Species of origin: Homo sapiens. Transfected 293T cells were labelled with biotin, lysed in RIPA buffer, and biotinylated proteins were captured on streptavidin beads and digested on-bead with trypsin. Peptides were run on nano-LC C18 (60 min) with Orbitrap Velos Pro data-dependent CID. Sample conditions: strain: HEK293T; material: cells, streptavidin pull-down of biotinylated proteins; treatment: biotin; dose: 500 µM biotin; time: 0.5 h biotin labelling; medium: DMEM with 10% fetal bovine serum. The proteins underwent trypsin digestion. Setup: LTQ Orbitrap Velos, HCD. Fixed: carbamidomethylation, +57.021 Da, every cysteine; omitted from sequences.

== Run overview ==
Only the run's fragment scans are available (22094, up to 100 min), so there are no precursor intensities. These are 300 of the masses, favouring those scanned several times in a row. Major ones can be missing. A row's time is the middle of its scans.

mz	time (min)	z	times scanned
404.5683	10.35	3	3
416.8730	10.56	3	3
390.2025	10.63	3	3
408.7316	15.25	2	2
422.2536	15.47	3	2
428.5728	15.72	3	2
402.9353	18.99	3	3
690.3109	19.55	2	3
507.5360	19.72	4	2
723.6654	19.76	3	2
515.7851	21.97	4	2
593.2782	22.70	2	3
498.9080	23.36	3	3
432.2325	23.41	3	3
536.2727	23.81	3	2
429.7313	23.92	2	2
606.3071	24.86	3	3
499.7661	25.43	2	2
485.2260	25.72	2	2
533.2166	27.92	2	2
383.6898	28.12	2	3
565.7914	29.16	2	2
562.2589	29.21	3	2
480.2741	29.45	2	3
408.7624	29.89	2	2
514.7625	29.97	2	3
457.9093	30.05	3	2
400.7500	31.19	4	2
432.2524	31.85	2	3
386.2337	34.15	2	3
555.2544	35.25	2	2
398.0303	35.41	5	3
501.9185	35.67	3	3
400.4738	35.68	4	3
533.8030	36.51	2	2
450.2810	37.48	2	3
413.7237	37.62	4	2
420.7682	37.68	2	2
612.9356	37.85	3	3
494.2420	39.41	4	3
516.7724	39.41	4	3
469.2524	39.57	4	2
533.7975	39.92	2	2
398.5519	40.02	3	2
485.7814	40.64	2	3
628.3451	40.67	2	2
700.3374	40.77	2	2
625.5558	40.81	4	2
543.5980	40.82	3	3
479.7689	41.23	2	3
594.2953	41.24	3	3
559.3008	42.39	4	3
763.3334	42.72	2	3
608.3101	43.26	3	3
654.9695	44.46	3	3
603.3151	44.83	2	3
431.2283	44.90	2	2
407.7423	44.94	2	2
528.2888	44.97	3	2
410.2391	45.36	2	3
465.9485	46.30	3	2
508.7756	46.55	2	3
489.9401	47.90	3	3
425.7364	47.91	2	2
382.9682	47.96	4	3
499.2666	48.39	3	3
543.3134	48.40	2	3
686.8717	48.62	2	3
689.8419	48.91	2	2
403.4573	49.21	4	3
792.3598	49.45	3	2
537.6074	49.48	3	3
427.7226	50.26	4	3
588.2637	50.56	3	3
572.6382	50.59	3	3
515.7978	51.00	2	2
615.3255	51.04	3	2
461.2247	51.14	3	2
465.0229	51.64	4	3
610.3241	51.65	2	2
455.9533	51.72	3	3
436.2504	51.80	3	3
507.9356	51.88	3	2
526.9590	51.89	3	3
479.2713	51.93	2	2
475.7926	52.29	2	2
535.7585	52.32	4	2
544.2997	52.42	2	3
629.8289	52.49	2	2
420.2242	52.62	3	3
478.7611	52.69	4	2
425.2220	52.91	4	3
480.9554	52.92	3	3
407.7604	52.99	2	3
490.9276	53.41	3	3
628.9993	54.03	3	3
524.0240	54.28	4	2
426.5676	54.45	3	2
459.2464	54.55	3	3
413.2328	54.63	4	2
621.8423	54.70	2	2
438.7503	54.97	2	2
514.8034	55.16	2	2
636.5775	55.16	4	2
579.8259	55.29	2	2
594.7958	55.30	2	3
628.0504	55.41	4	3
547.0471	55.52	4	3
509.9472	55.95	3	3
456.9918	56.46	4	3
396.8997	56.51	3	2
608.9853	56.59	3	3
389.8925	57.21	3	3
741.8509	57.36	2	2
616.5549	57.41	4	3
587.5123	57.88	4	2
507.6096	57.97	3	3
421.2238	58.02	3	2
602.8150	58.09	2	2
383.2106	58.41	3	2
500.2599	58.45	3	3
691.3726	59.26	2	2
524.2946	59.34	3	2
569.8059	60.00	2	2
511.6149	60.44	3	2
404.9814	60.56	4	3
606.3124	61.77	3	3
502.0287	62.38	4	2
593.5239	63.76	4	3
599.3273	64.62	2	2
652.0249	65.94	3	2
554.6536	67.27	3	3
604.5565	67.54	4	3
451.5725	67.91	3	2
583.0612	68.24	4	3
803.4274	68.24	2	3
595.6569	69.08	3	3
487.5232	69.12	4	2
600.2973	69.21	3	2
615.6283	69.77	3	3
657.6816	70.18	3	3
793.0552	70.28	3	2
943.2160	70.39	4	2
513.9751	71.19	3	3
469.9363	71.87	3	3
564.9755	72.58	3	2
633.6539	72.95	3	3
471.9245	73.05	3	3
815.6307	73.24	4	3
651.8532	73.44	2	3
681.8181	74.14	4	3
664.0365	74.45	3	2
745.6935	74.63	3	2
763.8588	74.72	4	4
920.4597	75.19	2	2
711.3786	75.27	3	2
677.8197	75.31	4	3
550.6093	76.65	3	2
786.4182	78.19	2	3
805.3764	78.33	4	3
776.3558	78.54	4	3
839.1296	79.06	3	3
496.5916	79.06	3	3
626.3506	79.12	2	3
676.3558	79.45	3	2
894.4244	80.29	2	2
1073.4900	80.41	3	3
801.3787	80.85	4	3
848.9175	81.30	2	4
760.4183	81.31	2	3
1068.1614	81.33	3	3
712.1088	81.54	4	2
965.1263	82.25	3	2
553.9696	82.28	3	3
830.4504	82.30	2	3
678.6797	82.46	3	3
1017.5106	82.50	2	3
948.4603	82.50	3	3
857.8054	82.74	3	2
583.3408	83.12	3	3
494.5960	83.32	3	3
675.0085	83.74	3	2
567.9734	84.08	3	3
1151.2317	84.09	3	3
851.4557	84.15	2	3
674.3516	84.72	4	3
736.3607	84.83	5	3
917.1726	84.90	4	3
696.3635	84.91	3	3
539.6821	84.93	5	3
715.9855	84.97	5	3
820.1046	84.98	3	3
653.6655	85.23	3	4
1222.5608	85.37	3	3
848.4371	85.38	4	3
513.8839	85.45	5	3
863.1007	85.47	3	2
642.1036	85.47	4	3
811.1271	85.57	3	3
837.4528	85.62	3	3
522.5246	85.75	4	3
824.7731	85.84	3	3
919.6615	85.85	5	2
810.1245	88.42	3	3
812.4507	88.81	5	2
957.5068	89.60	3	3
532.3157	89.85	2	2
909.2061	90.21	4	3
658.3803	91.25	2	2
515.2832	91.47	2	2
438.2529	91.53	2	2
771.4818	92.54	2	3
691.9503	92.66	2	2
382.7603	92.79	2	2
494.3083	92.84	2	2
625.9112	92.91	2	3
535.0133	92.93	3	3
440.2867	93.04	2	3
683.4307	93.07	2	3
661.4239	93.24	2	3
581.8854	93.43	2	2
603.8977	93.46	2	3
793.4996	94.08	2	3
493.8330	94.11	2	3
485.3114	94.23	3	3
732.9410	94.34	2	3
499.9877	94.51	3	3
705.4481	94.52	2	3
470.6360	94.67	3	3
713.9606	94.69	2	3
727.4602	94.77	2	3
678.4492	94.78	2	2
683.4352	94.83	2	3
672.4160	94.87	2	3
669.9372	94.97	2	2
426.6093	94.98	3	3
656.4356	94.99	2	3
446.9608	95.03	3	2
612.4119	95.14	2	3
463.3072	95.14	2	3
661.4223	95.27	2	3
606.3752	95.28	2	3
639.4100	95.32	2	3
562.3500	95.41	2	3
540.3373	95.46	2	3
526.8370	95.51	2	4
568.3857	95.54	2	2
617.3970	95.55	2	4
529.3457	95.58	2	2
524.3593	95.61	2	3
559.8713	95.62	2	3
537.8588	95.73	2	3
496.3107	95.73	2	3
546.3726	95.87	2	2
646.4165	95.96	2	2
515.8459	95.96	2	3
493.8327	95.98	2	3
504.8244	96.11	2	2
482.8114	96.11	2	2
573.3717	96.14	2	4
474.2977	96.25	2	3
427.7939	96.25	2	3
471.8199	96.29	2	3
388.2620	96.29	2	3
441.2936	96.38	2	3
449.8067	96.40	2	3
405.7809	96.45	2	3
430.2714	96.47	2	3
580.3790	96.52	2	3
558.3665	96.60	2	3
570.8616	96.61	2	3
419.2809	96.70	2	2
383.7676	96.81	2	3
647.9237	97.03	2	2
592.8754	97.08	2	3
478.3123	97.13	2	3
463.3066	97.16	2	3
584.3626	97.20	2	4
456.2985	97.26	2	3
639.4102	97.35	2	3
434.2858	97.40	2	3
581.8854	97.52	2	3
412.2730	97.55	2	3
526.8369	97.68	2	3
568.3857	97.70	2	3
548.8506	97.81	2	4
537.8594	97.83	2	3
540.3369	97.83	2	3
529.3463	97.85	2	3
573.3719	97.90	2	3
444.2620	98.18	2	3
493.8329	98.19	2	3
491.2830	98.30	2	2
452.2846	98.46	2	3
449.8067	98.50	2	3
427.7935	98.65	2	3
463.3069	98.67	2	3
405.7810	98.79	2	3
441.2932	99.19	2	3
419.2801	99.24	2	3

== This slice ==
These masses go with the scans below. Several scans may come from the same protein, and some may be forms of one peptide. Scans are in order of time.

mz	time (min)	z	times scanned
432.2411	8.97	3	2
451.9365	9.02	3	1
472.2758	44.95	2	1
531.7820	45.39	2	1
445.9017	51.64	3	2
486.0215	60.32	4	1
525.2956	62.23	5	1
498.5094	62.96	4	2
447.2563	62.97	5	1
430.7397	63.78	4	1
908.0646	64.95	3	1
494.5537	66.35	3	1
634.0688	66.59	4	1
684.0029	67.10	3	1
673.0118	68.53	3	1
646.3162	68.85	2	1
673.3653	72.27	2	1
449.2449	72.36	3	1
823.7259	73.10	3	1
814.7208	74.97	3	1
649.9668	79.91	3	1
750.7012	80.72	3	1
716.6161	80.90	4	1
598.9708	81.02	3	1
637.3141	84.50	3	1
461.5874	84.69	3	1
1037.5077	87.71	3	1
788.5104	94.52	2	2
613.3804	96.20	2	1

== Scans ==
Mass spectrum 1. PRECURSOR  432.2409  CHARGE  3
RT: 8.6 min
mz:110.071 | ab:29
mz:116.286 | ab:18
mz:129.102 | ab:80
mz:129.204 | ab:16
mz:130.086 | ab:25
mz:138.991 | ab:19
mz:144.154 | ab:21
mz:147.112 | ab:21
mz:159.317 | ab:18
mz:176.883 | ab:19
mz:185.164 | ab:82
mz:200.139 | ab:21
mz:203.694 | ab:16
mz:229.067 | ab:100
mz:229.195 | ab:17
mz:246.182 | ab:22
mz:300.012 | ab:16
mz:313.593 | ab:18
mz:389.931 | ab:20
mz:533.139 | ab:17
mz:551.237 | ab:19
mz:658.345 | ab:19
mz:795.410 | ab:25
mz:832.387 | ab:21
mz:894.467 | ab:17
First choice: VLSTVHTHSSVK
How sure: fairly confident, 90%
From: Aminoacyl tRNA synthase complex-interacting multifunctional protein 2 (AIMP2, Q13155)
What each peak is:
  110.071 imm(H)
  129.102 y(1)-H2O
  130.086 y(1)-NH3
  147.112 y(1)
  185.164 a(2)
  246.182 y(2)
  658.345 y(6)
  795.410 y(7)
  894.467 y(8)

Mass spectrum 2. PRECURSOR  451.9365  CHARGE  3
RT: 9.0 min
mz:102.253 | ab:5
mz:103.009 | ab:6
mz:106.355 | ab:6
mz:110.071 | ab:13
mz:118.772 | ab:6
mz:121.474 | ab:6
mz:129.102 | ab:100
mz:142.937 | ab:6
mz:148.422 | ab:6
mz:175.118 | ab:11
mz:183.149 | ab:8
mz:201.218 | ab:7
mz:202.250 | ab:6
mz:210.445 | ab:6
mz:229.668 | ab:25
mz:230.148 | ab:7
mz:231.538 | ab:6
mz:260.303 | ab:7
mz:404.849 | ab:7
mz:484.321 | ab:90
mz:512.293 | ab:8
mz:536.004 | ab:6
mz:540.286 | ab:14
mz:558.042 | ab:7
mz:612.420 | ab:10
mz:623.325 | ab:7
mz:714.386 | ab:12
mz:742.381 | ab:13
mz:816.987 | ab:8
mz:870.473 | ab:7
First choice: RPGSAATTKPIVR
How sure: fairly confident, 90%
From: Centrosomal protein of 131 kDa (CEP131, Q9UPN4)
What each peak is:
  175.118 y(1)
  484.321 y(4)
  512.293 a(6)
  540.286 b(6)
  612.420 y(5)
  623.325 b(7)-H2O
  714.386 a(8)
  742.381 b(8)
  870.473 b(9)

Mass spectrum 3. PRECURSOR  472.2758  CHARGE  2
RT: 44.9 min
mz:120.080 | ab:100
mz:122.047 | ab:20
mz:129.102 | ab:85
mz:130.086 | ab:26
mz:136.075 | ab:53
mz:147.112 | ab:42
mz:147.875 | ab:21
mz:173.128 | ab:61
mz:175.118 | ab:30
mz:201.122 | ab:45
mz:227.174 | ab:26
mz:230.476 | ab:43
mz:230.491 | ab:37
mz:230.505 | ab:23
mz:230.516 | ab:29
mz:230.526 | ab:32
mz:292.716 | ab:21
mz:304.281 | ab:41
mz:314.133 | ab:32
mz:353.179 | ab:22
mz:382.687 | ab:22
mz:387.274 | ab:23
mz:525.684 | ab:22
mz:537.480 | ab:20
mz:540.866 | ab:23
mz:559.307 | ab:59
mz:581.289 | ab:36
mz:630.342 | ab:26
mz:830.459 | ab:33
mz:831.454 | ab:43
First choice: ISLAPTDVK
How sure: confident, 99%
From: Ataxin-2-like protein (ATXN2L, Q8WWM7)
What each peak is:
  129.102 y(1)-H2O
  130.086 y(1)-NH3
  147.112 y(1)
  173.128 a(2)
  201.122 b(2)
  314.133 internal PTD
  559.307 y(5)
  630.342 y(6)
  830.459 y(8)

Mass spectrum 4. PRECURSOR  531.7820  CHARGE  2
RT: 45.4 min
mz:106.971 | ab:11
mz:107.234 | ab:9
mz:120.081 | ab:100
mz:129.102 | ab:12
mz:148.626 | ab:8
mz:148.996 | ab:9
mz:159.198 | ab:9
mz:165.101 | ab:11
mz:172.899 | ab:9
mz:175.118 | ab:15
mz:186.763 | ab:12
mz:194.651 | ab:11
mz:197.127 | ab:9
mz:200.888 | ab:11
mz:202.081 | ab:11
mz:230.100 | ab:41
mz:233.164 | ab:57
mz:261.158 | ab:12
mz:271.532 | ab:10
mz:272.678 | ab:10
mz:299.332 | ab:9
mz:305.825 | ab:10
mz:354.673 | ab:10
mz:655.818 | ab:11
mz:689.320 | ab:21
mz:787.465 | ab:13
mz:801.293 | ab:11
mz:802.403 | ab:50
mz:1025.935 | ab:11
First choice: FILEQQER
How sure: tentative, 60%
Alternative assignments: other, tentative, 40%
From: Hyaluronan mediated motility receptor (HMMR, O75330), if the peptide is right
What each peak is:
  120.081 imm(F)
  175.118 y(1)
  233.164 a(2)
  261.158 b(2)
  689.320 y(5)
  802.403 y(6)

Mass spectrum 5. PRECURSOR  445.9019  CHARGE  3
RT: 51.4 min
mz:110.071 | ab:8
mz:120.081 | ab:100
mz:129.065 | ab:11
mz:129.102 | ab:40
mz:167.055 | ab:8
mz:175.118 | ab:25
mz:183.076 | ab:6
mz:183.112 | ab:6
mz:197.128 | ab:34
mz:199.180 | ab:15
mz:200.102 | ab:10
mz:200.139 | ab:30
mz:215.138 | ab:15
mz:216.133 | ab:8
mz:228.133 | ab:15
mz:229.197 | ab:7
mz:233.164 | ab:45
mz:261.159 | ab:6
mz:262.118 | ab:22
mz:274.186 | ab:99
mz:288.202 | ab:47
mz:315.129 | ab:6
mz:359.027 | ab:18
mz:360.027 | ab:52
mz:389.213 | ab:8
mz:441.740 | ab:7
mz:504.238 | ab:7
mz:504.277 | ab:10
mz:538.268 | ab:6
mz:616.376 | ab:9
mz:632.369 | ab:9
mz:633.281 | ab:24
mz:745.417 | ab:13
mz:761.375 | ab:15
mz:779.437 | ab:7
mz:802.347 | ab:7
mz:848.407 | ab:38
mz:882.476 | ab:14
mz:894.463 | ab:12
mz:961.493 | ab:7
First choice: LFNLSKEDDVR
How sure: confident, 99%
From: Small ribosomal subunit protein eS6 (RPS6, P62753)
What each peak is:
  120.081 imm(F)
  175.118 y(1)
  200.139 internal NL-CO
  216.133 internal SK
  228.133 internal NL
  233.164 a(2)
  261.159 b(2)
  262.118 internal FN
  274.186 y(2)
  389.213 y(3)
  504.238 y(4)
  538.268 y(9)(2+)
  633.281 y(5)
  761.375 y(6)
  848.407 y(7)
  961.493 y(8)
Likely interfering peptide: EIAQDFKTDLR (3+, m/z 445.90): y(2) 288.202, y(4) 504.277, y(5) 632.369, y(6) 779.437, y(7) 894.463

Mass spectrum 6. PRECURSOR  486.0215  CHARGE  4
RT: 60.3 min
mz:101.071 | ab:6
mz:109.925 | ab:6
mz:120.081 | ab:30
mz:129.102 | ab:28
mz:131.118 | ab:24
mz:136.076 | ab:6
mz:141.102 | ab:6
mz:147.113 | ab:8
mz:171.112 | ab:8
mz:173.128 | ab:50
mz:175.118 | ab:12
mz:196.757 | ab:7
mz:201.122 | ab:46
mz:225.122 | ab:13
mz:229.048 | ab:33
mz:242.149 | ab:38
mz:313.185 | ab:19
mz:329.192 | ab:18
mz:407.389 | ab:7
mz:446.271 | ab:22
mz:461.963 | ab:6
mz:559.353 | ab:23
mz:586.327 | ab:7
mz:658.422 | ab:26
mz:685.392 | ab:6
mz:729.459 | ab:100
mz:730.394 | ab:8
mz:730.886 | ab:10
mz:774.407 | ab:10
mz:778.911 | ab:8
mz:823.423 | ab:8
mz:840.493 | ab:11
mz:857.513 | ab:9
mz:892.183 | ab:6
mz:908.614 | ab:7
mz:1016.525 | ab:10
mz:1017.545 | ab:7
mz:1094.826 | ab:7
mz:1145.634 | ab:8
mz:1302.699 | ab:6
First choice: ISLAPTDVKELSTKEPGR
How sure: fairly confident, 90%
From: Ataxin-2-like protein (ATXN2L, Q8WWM7)
What each peak is:
  173.128 a(2)
  175.118 y(1)
  201.122 b(2)
  329.192 y(3)
  586.327 y(5)
  730.394 y(13)(2+)
  774.407 y(7)
  778.911 y(14)(2+)
  1016.525 y(9)

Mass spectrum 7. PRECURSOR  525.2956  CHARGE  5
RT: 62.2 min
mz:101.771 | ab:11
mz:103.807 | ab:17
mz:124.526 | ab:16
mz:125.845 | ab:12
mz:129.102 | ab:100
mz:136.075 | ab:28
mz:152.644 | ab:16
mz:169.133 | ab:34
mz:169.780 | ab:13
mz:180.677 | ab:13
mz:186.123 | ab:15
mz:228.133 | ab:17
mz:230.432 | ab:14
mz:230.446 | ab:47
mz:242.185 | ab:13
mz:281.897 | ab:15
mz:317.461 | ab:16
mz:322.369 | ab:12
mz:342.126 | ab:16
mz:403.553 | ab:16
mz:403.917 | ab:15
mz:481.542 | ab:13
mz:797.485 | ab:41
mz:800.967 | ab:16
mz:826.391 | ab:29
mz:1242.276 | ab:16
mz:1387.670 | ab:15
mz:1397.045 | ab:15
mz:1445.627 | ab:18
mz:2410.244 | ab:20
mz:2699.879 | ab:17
First choice: LKPDEGGEVPVLNVSYKPQKISPK
How sure: tentative, 60%
Alternative assignments: other, tentative, 40%
From: ATP-binding cassette sub-family E member 1 (ABCE1, P61221), if the peptide is right
What each peak is:
  129.102 y(1)-H2O
  136.075 imm(Y)
  242.185 b(2)
  797.485 y(7)
  800.967 y(14)(2+)
  826.391 b(8)

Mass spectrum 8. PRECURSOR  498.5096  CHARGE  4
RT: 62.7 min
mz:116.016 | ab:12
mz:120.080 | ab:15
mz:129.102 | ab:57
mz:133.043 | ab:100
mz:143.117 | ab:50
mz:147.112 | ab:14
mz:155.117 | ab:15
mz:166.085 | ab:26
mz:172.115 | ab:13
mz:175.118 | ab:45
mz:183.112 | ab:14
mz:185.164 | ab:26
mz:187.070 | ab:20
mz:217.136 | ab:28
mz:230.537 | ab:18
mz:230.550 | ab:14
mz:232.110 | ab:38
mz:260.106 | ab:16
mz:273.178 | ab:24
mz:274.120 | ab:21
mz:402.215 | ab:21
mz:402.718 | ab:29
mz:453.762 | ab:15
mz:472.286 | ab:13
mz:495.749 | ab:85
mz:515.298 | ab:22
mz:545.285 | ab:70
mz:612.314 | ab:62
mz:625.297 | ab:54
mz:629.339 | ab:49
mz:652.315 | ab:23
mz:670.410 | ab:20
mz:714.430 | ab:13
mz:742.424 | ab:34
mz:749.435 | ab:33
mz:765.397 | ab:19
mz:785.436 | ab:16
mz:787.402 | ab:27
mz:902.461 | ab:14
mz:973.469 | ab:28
First choice: KLCLNICVGESGDRLTR
How sure: confident, 99%
From: Large ribosomal subunit protein uL5 (RPL11, P62913)
What each peak is:
  133.043 imm(C(cam))
  175.118 y(1)
  187.070 internal GE
  232.110 internal CV-CO
  260.106 internal CV
  273.178 y(4)(2+)
  274.120 internal LC
  402.215 b(3)
  402.718 y(7)(2+)
  495.749 y(9)(2+)
  515.298 b(4)
  545.285 y(10)(2+)
  612.314 b(5)-NH3
  625.297 y(11)(2+)
  629.339 b(5)
  714.430 a(6)
  742.424 b(6)
  787.402 y(7)-NH3
  902.461 b(7)
  973.469 y(9)-NH3

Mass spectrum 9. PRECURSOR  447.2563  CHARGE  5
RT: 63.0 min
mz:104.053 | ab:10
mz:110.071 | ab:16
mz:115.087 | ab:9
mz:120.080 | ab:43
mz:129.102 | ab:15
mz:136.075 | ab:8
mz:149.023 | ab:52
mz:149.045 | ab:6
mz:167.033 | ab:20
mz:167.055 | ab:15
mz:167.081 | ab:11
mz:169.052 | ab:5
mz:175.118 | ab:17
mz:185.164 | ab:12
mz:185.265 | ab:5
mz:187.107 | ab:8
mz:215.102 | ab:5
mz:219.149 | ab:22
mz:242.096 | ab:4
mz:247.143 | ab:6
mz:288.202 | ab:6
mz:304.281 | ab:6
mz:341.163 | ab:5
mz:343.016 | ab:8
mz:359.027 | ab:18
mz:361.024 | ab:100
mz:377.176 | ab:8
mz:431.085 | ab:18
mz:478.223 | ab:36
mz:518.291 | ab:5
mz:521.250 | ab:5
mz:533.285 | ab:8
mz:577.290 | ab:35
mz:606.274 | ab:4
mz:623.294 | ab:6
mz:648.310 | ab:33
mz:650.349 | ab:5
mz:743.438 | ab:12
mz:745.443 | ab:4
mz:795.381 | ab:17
First choice: QMVIDVLHPGKATVPKTEIR
How sure: tentative, 60%
Alternative assignments: other, tentative, 40%
From: Small ribosomal subunit protein eS24 (RPS24, P62847), if the peptide is right
What each peak is:
  104.053 imm(M)
  110.071 imm(H)
  175.118 y(1)
  242.096 b(2)-H2O
  288.202 y(2)
  341.163 b(3)-H2O
  518.291 y(4)
  743.438 y(6)

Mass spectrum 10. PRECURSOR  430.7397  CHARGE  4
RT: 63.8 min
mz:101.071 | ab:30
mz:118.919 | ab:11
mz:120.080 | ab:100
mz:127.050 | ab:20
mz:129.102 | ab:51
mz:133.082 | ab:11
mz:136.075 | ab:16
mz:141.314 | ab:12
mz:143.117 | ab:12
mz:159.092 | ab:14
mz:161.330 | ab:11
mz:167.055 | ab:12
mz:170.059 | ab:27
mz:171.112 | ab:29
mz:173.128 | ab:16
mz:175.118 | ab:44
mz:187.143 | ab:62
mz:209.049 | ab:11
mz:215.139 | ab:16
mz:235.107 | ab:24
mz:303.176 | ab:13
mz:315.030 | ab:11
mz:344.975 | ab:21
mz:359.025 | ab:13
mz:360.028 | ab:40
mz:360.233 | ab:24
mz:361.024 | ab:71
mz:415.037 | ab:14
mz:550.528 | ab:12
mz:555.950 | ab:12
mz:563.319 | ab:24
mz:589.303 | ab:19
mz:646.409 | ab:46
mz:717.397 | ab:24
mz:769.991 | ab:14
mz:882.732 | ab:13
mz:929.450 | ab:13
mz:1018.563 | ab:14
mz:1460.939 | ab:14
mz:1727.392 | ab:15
First choice: IGDFGLVTSLKNDGKR
How sure: fairly confident, 90%
From: Interferon-induced, double-stranded RNA-activated protein kinase (EIF2AK2, P19525)
What each peak is:
  120.080 imm(F)
  143.117 a(2)
  159.092 y(4)(3+)
  171.112 b(2)
  175.118 y(1)
  360.233 y(3)
  589.303 y(5)
  717.397 y(6)
  1018.563 y(9)

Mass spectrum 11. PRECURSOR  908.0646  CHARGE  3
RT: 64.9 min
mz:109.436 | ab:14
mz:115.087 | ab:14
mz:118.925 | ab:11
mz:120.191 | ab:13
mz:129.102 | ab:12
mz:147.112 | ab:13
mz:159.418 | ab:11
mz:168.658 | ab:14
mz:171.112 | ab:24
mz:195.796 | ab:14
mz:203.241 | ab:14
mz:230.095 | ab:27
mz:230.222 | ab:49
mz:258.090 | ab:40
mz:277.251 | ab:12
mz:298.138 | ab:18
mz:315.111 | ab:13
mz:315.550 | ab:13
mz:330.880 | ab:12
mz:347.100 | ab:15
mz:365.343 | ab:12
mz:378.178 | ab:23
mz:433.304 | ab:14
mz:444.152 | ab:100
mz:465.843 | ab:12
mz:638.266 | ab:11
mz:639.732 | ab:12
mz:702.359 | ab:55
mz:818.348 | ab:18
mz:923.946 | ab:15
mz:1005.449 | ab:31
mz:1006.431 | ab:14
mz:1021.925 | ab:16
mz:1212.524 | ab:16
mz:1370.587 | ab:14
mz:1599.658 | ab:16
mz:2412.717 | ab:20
First choice: LGVPCGEPAELGGDASEEDHPQVCAK
How sure: fairly confident, 90%
From: Isoform 2 of Sal-like protein 2 (SALL2, Q9Y467-3)
What each peak is:
  129.102 y(1)-H2O
  147.112 y(1)
  171.112 b(2)
  298.138 internal EPA
  315.111 internal PCG
  347.100 internal CGE
  378.178 y(3)
  444.152 internal PCGE
  702.359 y(6)
  818.348 y(23)(3+)
  1005.449 y(19)(2+)
  1212.524 y(10)
  1370.587 y(12)
  1599.658 y(15)

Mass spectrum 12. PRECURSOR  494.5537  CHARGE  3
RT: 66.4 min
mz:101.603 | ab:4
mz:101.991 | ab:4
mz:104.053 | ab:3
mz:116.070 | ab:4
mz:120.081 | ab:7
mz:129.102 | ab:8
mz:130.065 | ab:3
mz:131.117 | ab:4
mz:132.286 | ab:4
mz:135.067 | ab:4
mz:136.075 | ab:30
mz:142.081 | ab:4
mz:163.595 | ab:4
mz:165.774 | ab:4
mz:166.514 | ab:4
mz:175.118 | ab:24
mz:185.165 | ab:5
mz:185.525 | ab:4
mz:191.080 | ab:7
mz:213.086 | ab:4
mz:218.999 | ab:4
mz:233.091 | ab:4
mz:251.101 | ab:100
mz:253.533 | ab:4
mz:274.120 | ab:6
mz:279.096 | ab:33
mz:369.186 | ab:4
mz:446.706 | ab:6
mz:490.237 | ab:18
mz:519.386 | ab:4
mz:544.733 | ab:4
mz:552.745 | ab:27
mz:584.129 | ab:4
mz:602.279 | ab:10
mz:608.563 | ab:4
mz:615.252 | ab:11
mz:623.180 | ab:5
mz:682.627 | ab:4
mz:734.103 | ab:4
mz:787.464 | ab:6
First choice: DYVPDRMDWER
How sure: confident, 99%
From: YLP motif-containing protein 1 (YLPM1, P49750)
What each peak is:
  104.053 imm(M)
  136.075 imm(Y)
  175.118 y(1)
  213.086 internal PD
  251.101 a(2)
  279.096 b(2)
  369.186 internal PDR
  446.706 y(6)(2+)
  490.237 y(3)
  552.745 y(8)(2+)
  602.279 y(9)(2+)
  615.252 internal PDRMD

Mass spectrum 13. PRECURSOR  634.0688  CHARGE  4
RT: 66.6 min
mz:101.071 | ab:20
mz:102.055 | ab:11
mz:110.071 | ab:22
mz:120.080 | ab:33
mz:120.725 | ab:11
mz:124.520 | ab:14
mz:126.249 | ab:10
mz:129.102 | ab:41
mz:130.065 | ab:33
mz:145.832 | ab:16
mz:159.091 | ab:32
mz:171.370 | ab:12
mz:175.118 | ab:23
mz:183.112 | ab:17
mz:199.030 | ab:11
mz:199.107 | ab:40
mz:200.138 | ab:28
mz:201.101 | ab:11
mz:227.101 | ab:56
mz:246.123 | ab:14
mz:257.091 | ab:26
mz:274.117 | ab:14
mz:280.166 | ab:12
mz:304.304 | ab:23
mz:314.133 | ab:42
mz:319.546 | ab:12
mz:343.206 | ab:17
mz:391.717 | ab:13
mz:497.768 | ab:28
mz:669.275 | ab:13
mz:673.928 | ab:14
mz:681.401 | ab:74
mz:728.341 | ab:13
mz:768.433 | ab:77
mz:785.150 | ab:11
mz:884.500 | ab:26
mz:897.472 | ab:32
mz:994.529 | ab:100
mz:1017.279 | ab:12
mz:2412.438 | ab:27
First choice: not identified

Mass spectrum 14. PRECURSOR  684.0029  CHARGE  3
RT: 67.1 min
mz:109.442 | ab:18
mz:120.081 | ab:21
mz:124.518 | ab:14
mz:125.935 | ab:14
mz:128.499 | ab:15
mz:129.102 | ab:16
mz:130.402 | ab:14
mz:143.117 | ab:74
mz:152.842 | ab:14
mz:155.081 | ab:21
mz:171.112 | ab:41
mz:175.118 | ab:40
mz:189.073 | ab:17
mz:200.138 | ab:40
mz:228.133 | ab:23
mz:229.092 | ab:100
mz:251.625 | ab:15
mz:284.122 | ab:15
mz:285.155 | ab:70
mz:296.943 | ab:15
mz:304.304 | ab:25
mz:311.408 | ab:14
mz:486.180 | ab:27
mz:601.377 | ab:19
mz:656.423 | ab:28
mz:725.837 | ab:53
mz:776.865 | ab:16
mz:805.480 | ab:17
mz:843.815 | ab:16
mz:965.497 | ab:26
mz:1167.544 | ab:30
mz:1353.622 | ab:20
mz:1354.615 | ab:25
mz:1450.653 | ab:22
First choice: GLNLTTPGESDGFCANKLR
How sure: fairly confident, 90%
From: Coronin-7 (CORO7, P57737)
What each peak is:
  120.081 imm(F)
  143.117 a(2)
  155.081 internal PG
  171.112 b(2)
  175.118 y(1)
  200.138 y(3)-NH3(2+)
  228.133 internal LN
  284.122 internal PGE
  285.155 b(3)
  486.180 internal PGESD
  601.377 y(5)
  725.837 y(13)(2+)
  965.497 y(8)
  1167.544 y(10)
  1353.622 y(12)
  1354.615 y(12) M+1

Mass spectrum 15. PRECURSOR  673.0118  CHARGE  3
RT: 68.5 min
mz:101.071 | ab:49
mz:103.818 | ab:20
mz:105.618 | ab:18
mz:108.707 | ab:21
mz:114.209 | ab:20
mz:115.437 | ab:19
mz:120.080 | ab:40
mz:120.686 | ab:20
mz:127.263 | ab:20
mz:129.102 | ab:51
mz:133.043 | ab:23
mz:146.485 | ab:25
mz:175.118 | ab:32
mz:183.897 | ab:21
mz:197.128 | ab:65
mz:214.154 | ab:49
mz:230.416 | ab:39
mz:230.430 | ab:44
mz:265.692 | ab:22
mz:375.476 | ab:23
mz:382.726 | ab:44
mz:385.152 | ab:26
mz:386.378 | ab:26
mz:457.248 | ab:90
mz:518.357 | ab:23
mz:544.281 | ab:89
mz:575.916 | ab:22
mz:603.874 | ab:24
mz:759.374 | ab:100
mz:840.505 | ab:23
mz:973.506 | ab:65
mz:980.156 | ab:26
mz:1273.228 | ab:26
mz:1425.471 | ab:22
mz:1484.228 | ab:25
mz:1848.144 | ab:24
First choice: unknown

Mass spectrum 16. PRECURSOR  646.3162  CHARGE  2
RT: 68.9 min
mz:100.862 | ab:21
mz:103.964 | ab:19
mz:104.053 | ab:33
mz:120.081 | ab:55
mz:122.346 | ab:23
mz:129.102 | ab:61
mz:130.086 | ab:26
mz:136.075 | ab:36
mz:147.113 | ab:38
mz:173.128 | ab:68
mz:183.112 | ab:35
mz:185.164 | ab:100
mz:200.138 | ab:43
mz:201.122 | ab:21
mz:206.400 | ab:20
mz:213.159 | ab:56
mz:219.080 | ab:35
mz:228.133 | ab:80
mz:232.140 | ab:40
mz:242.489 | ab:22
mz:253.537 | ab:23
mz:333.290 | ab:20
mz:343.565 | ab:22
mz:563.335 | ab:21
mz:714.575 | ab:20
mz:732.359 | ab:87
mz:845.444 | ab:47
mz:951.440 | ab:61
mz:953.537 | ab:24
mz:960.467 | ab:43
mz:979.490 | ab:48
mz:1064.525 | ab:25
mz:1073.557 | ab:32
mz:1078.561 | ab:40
First choice: MSLDISAVQDGR
How sure: fairly confident, 90%
From: DNA topoisomerase 2-binding protein 1 (TOPBP1, Q92547)
What each peak is:
  104.053 imm(M)
  219.080 b(2)
  232.140 y(2)
  732.359 y(7)
  845.444 y(8)
  960.467 y(9)
  1073.557 y(10)

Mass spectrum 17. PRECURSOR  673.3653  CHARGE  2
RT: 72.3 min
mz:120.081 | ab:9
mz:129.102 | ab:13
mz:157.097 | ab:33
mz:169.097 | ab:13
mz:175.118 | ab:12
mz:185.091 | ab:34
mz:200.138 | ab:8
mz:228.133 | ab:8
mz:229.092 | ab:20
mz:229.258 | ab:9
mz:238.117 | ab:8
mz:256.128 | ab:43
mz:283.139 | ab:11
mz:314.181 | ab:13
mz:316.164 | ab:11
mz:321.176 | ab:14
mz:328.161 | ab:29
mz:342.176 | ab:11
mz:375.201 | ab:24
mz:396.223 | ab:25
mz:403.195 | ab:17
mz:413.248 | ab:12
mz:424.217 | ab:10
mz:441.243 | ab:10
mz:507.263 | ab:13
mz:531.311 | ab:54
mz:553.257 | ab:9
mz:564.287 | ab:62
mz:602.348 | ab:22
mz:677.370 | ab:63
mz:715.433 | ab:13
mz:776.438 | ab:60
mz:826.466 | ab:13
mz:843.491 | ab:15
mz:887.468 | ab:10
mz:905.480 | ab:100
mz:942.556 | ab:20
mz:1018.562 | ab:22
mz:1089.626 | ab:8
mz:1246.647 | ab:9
First choice: VGGNIEVLGFNAR
How sure: confident, 99%
From: Chromodomain-helicase-DNA-binding protein 4 (CHD4, Q14839) (or a close relative)
What each peak is:
  120.081 imm(F)
  129.102 a(2)
  157.097 b(2)
  175.118 y(1)
  200.138 internal NI-CO
  228.133 internal NI
  229.092 internal GGN
  328.161 b(4)
  342.176 internal GGNI
  413.248 a(5)
  424.217 b(5)-NH3
  441.243 b(5)
  507.263 y(4)
  553.257 b(6)-NH3
  564.287 y(5)
  677.370 y(6)
  776.438 y(7)
  887.468 y(8)-H2O
  905.480 y(8)
  1018.562 y(9)
  1246.647 y(12)
Likely interfering peptide: SPAFVQLAPLSSK (2+, m/z 672.88): b(2) 185.091, b(3) 256.128, y(3) 321.176, b(4) 403.195, y(5) 531.311, y(6) 602.348, y(7) 715.433, y(8) 843.491, y(9) 942.556, y(10) 1089.626

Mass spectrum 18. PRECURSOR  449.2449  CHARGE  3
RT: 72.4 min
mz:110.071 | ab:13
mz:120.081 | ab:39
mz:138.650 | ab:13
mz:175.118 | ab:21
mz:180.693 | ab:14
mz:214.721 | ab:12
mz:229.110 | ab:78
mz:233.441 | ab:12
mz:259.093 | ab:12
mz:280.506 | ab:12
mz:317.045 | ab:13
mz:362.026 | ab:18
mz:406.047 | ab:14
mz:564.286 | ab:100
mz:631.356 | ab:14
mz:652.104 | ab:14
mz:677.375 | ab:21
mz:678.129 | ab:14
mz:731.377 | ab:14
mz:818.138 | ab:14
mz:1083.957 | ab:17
The same neutral mass as scan 17, in a different charge state and at about the same time. Recurring here: scan 17's y(1), y(5) and y(6).
First choice: VGGNIEVLGFNAR
How sure: fairly confident, 90%
From: Chromodomain-helicase-DNA-binding protein 4 (CHD4, Q14839) (or a close relative)
What each peak is:
  120.081 imm(F)
  175.118 y(1)
  564.286 y(5)
  677.375 y(6)

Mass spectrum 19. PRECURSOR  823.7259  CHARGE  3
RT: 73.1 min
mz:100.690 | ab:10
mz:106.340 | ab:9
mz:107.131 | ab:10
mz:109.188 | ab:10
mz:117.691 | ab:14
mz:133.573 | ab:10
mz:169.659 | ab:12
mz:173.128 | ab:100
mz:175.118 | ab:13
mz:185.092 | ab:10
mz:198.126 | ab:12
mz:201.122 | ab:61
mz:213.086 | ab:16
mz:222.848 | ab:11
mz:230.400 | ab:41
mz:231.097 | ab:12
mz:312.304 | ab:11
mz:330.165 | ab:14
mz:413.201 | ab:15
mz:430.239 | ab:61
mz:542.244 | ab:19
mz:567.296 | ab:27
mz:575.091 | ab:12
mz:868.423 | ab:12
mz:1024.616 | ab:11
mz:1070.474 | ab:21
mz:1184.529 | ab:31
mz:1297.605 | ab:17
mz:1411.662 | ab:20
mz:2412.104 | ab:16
First choice: SLETEITNGINLNSDTAEHPGTR
How sure: fairly confident, 90%
From: DNA topoisomerase 2-binding protein 1 (TOPBP1, Q92547)
What each peak is:
  173.128 a(2)
  175.118 y(1)
  201.122 b(2)
  213.086 internal ET-H2O
  231.097 internal ET
  330.165 b(3)
  413.201 b(4)-H2O
  430.239 y(4)
  542.244 b(5)-H2O
  567.296 y(5)
  868.423 y(8)
  1070.474 y(10)
  1184.529 y(11)
  1297.605 y(12)
  1411.662 y(13)

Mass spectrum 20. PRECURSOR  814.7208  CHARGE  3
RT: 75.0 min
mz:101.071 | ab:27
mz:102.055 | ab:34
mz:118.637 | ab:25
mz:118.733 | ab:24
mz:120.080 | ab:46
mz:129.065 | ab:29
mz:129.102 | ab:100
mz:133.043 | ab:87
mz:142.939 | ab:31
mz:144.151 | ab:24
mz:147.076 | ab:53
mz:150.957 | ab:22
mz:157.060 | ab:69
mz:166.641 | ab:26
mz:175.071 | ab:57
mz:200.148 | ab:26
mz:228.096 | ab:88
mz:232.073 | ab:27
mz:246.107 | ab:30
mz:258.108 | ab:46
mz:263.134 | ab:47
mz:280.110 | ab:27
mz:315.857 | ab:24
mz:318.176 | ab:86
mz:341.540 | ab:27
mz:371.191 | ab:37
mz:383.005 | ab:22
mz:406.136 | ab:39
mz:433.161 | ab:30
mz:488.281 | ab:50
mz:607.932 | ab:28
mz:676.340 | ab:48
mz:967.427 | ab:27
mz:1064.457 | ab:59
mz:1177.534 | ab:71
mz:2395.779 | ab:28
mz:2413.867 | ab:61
First choice: SSACFTLQELKLNNCGMGIGGGK
How sure: fairly confident, 90%
From: Ran GTPase-activating protein 1 (RANGAP1, P46060)
What each peak is:
  101.071 imm(Q)
  102.055 imm(E)
  120.080 imm(F)
  129.102 y(1)-H2O
  133.043 imm(C(cam))
  147.076 a(2)
  157.060 b(2)-H2O
  175.071 b(2)
  228.096 b(3)-H2O
  232.073 internal AC
  246.107 b(3)
  258.108 internal QE
  318.176 y(4)
  371.191 internal LQE
  406.136 b(4)
  488.281 y(6)
  676.340 y(8)
  1064.457 y(11)
  1177.534 y(12)

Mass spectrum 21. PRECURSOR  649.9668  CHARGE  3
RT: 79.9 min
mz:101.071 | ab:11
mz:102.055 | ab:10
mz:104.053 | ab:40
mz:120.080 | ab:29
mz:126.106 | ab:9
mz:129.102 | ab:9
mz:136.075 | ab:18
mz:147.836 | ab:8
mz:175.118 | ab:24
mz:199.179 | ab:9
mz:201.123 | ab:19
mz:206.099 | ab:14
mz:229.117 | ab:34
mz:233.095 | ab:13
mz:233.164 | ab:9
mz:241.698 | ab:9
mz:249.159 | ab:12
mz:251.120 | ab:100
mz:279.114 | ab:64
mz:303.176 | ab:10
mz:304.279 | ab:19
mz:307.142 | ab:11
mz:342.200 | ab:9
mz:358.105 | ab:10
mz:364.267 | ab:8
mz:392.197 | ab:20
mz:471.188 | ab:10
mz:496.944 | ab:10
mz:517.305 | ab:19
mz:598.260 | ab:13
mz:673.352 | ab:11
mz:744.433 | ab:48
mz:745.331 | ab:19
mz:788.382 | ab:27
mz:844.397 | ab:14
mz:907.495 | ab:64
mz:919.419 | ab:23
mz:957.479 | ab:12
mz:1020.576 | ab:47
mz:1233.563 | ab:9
First choice: EMDLQVQNAMDQLEQR
How sure: fairly confident, 90%
From: Inhibitor of growth protein 3 (ING3, Q9NXR8)
What each peak is:
  101.071 imm(Q)
  102.055 a(1)
  104.053 imm(M)
  175.118 y(1)
  233.095 a(2)
  303.176 y(2)
  358.105 b(3)-H2O
  471.188 b(4)-H2O
  673.352 y(5)
  788.382 y(6)
  844.397 b(7)
  919.419 y(7)

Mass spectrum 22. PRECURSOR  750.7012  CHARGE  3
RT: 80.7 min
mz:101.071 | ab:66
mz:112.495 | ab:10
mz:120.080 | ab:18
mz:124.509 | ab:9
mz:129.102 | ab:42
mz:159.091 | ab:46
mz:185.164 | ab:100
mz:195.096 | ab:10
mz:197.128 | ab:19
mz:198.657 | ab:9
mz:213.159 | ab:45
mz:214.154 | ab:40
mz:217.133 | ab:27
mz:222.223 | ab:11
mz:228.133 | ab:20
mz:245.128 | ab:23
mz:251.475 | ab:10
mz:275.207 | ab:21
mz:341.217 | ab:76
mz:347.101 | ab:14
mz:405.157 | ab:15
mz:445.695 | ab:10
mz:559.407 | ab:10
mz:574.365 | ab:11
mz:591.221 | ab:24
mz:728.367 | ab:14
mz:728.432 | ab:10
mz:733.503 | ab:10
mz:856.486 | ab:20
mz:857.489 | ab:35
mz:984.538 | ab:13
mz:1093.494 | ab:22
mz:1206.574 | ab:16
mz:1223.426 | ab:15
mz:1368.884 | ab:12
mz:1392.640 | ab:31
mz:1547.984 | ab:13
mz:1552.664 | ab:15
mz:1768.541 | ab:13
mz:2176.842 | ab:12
First choice: IVQIPFCGEIDCEDWIKK
How sure: fairly confident, 90%
From: Bifunctional glutamate/proline--tRNA ligase (EPRS1, P07814)
What each peak is:
  101.071 imm(Q)
  120.080 imm(F)
  129.102 y(1)-H2O
  159.091 imm(W)
  185.164 a(2)
  213.159 b(2)
  217.133 internal PF-CO
  228.133 internal VQ
  245.128 internal PF
  275.207 y(2)
  341.217 b(3)
  347.101 internal CGE
  405.157 internal PFC
  574.365 y(4)
  591.221 internal PFCGE
  1093.494 y(8)
  1206.574 y(9)
  1392.640 y(11)
  1552.664 y(12)

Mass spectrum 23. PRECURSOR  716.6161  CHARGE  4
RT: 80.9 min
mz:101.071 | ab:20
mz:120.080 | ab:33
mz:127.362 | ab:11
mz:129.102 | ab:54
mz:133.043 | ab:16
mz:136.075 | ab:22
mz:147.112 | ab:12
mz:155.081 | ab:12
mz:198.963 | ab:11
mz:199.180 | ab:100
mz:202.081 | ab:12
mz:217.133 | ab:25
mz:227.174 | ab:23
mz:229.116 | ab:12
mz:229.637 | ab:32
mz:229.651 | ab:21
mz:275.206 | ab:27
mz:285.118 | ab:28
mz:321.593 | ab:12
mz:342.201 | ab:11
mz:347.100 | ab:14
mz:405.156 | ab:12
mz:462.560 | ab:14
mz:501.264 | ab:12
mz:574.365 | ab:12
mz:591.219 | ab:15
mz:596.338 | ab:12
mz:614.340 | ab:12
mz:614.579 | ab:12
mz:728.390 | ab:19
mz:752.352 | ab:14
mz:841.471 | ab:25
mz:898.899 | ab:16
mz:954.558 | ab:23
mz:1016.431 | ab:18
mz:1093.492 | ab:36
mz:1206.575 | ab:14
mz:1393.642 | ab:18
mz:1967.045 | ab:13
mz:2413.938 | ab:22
Compared with scan 22, the neutral mass is about 613.35 Da heavier. The peaks in common include that scan's y(2), y(4), y(8) and y(9). Moved by the same mass: scan 22's b(3) to 954.558 (b(9) here).
First choice: ILDSGKIVQIPFCGEIDCEDWIKK
How sure: fairly confident, 90%
From: Bifunctional glutamate/proline--tRNA ligase (EPRS1, P07814)
What each peak is:
  101.071 imm(Q)
  120.080 imm(F)
  129.102 y(1)-H2O
  133.043 imm(C(cam))
  147.112 y(1)
  199.180 a(2)
  227.174 b(2)
  275.206 y(2)
  342.201 b(3)
  347.100 internal CGE
  405.156 internal PFC
  574.365 y(4)
  591.219 internal PFCGE
  596.338 b(6)-H2O
  898.899 y(14)(2+)
  954.558 b(9)
  1093.492 y(8)
  1206.575 y(9)

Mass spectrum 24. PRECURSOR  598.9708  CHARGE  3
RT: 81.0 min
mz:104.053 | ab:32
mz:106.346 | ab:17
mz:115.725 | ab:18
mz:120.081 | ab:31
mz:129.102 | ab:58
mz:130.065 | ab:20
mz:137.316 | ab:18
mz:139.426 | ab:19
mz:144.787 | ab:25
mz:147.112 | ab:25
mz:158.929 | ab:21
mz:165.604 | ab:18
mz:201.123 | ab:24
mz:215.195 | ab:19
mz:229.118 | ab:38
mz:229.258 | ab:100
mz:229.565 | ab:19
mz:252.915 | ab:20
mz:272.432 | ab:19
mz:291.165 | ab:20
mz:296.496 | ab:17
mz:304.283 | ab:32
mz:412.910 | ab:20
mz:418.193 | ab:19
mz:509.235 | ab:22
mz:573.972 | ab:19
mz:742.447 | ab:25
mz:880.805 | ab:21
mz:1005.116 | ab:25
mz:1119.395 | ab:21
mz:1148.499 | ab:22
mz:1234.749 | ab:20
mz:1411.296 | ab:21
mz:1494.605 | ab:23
First choice: IDLDKVQTIMESMGSK
How sure: fairly confident, 90%
From: ATPase PAAT (PAAT, Q9H8K7)
What each peak is:
  104.053 imm(M)
  129.102 y(1)-H2O
  147.112 y(1)
  201.123 a(2)
  229.118 b(2)
  291.165 y(3)
  509.235 y(5)

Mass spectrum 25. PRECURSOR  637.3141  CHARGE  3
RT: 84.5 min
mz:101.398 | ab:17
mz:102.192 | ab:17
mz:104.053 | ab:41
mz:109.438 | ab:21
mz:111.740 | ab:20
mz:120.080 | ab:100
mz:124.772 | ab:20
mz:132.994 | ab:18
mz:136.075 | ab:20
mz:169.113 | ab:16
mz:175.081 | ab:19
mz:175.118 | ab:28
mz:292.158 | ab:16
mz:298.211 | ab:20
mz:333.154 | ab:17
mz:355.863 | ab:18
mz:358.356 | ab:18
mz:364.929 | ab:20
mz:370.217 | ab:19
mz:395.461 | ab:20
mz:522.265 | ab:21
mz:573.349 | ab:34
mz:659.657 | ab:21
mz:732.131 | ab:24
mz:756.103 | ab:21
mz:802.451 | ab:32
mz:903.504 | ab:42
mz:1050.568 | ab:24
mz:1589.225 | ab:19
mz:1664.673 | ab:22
First choice: YGMPPQDAFTTQWLVR
How sure: fairly confident, 90%
From: Chromodomain-helicase-DNA-binding protein 4 (CHD4, Q14839)
What each peak is:
  104.053 imm(M)
  120.080 imm(F)
  136.075 imm(Y)
  175.118 y(1)
  573.349 y(4)
  802.451 y(6)
  903.504 y(7)
  1050.568 y(8)

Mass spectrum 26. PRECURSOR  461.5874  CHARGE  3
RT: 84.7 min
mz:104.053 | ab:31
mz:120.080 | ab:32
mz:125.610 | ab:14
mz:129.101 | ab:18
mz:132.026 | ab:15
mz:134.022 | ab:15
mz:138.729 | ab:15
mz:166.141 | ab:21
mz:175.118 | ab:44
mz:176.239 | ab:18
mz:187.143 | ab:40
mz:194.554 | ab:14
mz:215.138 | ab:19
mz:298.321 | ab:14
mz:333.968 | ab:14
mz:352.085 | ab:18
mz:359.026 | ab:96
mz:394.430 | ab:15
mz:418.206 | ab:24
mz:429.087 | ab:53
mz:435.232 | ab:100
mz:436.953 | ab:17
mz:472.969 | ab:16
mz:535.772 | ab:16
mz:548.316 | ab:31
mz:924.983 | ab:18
First choice: TLITFAGMIPYR
How sure: fairly confident, 90%
From: Nuclear pore complex protein Nup93 (NUP93, Q8N1F7)
What each peak is:
  104.053 imm(M)
  120.080 imm(F)
  175.118 y(1)
  187.143 a(2)
  215.138 b(2)
  418.206 y(3)-NH3
  435.232 y(3)
  548.316 y(4)

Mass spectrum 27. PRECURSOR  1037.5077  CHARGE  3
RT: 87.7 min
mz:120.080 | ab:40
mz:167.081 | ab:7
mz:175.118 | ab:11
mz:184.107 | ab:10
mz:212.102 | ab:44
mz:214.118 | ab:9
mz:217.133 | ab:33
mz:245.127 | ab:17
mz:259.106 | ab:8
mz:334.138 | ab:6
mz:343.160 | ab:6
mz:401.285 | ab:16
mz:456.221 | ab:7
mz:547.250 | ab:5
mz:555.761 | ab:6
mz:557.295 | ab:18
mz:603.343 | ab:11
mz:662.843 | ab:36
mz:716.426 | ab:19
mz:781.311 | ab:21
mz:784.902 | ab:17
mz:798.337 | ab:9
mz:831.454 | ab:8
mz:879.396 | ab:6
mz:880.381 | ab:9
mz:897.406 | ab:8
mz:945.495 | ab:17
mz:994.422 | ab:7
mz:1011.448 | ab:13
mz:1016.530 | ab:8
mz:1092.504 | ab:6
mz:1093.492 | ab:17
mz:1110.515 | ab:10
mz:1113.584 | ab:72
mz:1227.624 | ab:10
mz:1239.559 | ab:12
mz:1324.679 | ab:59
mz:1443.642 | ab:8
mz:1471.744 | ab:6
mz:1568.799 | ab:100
First choice: QSAFSNYVNVEFGVPFPNPANDLSDLLR
How sure: confident, 99%
From: Insulin receptor substrate 4 (IRS4, O14654)
What each peak is:
  120.080 imm(F)
  175.118 y(1)
  184.107 internal PN-CO
  212.102 internal PN
  214.118 internal VN
  217.133 internal PF-CO
  245.127 internal PF
  334.138 internal EFG
  343.160 internal NVE
  401.285 y(3)
  456.221 internal PFPN
  557.295 y(10)(2+)
  603.343 y(5)
  662.843 y(12)(2+)
  716.426 y(6)
  781.311 b(7)-NH3
  784.902 y(14)(2+)
  798.337 b(7)
  831.454 y(7)
  879.396 b(8)-H2O
  880.381 b(8)-NH3
  897.406 b(8)
  945.495 y(8)
  994.422 b(9)-NH3
  1011.448 b(9)
  1016.530 y(9)
  1092.504 b(10)-H2O
  1093.492 b(10)-NH3
  1110.515 b(10)
  1113.584 y(10)
  1227.624 y(11)
  1239.559 b(11)
  1324.679 y(12)
  1443.642 b(13)
  1471.744 y(13)
  1568.799 y(14)

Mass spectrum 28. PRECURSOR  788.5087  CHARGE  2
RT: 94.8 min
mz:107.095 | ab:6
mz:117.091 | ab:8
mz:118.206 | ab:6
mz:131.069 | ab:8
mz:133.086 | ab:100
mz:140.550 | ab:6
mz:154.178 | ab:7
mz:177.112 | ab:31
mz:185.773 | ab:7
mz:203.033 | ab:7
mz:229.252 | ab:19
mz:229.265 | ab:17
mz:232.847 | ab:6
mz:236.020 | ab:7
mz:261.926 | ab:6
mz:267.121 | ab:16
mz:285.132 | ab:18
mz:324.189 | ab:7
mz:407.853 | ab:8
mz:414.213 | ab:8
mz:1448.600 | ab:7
First choice: none found

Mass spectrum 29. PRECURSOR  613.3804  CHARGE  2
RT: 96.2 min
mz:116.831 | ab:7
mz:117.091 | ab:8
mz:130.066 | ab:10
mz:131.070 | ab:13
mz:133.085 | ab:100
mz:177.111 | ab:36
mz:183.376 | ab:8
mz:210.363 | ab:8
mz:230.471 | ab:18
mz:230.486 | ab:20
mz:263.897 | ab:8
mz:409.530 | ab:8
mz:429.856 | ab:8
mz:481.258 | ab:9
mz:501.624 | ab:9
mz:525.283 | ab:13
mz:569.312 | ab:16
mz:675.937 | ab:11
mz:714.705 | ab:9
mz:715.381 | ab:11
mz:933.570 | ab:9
First choice: LVPQMRKVVR
How sure: tentative, 60%
Alternative assignments: other, tentative, 40%
From: Sodium leak channel NALCN (NALCN, Q8IZF0), if the peptide is right
What each peak is:
  569.312 b(5)

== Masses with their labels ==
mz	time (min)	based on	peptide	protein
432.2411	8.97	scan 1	VLSTVHTHSSVK	AIMP2
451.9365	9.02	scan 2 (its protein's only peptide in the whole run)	RPGSAATTKPIVR	CEP131 (rests on one peptide)
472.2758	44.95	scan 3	ISLAPTDVK	ATXN2L
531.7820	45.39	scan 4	FILEQQER (uncertain)	HMMR, if the peptide is right
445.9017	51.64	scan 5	LFNLSKEDDVR	RPS6
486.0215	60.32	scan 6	ISLAPTDVKELSTKEPGR	ATXN2L
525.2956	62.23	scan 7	LKPDEGGEVPVLNVSYKPQKISPK (uncertain)	ABCE1, if the peptide is right
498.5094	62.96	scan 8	KLCLNICVGESGDRLTR	RPL11
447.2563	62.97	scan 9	QMVIDVLHPGKATVPKTEIR (uncertain)	RPS24, if the peptide is right
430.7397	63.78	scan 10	IGDFGLVTSLKNDGKR	EIF2AK2
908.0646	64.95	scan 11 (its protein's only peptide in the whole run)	LGVPCGEPAELGGDASEEDHPQVCAK	SALL2 (rests on one peptide)
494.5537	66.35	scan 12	DYVPDRMDWER	YLPM1
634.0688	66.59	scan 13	no label	-
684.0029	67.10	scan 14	GLNLTTPGESDGFCANKLR	CORO7
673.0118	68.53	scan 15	no label	-
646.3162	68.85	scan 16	MSLDISAVQDGR	TOPBP1
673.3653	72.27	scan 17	VGGNIEVLGFNAR	CHD4 (or a close relative)
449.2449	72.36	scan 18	VGGNIEVLGFNAR	CHD4 (or a close relative)
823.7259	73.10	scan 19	SLETEITNGINLNSDTAEHPGTR	TOPBP1
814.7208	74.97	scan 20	SSACFTLQELKLNNCGMGIGGGK	RANGAP1
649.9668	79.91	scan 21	EMDLQVQNAMDQLEQR	ING3
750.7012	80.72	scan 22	IVQIPFCGEIDCEDWIKK	EPRS1
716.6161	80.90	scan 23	ILDSGKIVQIPFCGEIDCEDWIKK	EPRS1
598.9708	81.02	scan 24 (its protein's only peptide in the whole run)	IDLDKVQTIMESMGSK	PAAT (rests on one peptide)
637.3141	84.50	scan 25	YGMPPQDAFTTQWLVR	CHD4
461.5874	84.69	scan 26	TLITFAGMIPYR	NUP93
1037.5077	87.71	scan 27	QSAFSNYVNVEFGVPFPNPANDLSDLLR	IRS4
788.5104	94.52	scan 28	probably an ethoxylated polymer, one of a series 44.026 Da apart in neutral mass	-
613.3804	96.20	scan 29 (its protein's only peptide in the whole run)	LVPQMRKVVR (uncertain)	NALCN, if the peptide is right (rests on one peptide)

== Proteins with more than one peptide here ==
- Scans 3 and 6: 2 peptides of Ataxin-2-like protein (ATXN2L, Q8WWM7). These scans cover residues 499-516 of its 1075 residues.
- Scans 16 and 19: 2 peptides of DNA topoisomerase 2-binding protein 1 (TOPBP1, Q92547). These scans cover residues 747-769 and 997-1008 of its 1522 residues.
- Scans 17, 18 and 25: 2 peptides of Chromodomain-helicase-DNA-binding protein 4 (CHD4, Q14839). These scans cover residues 1407-1419 and 1431-1446 of its 1912 residues. 1 of the peptides could also come from a close relative.
- Scans 22 and 23: 2 peptides of Bifunctional glutamate/proline--tRNA ligase (EPRS1, P07814). These scans cover residues 1436-1459 of its 1512 residues.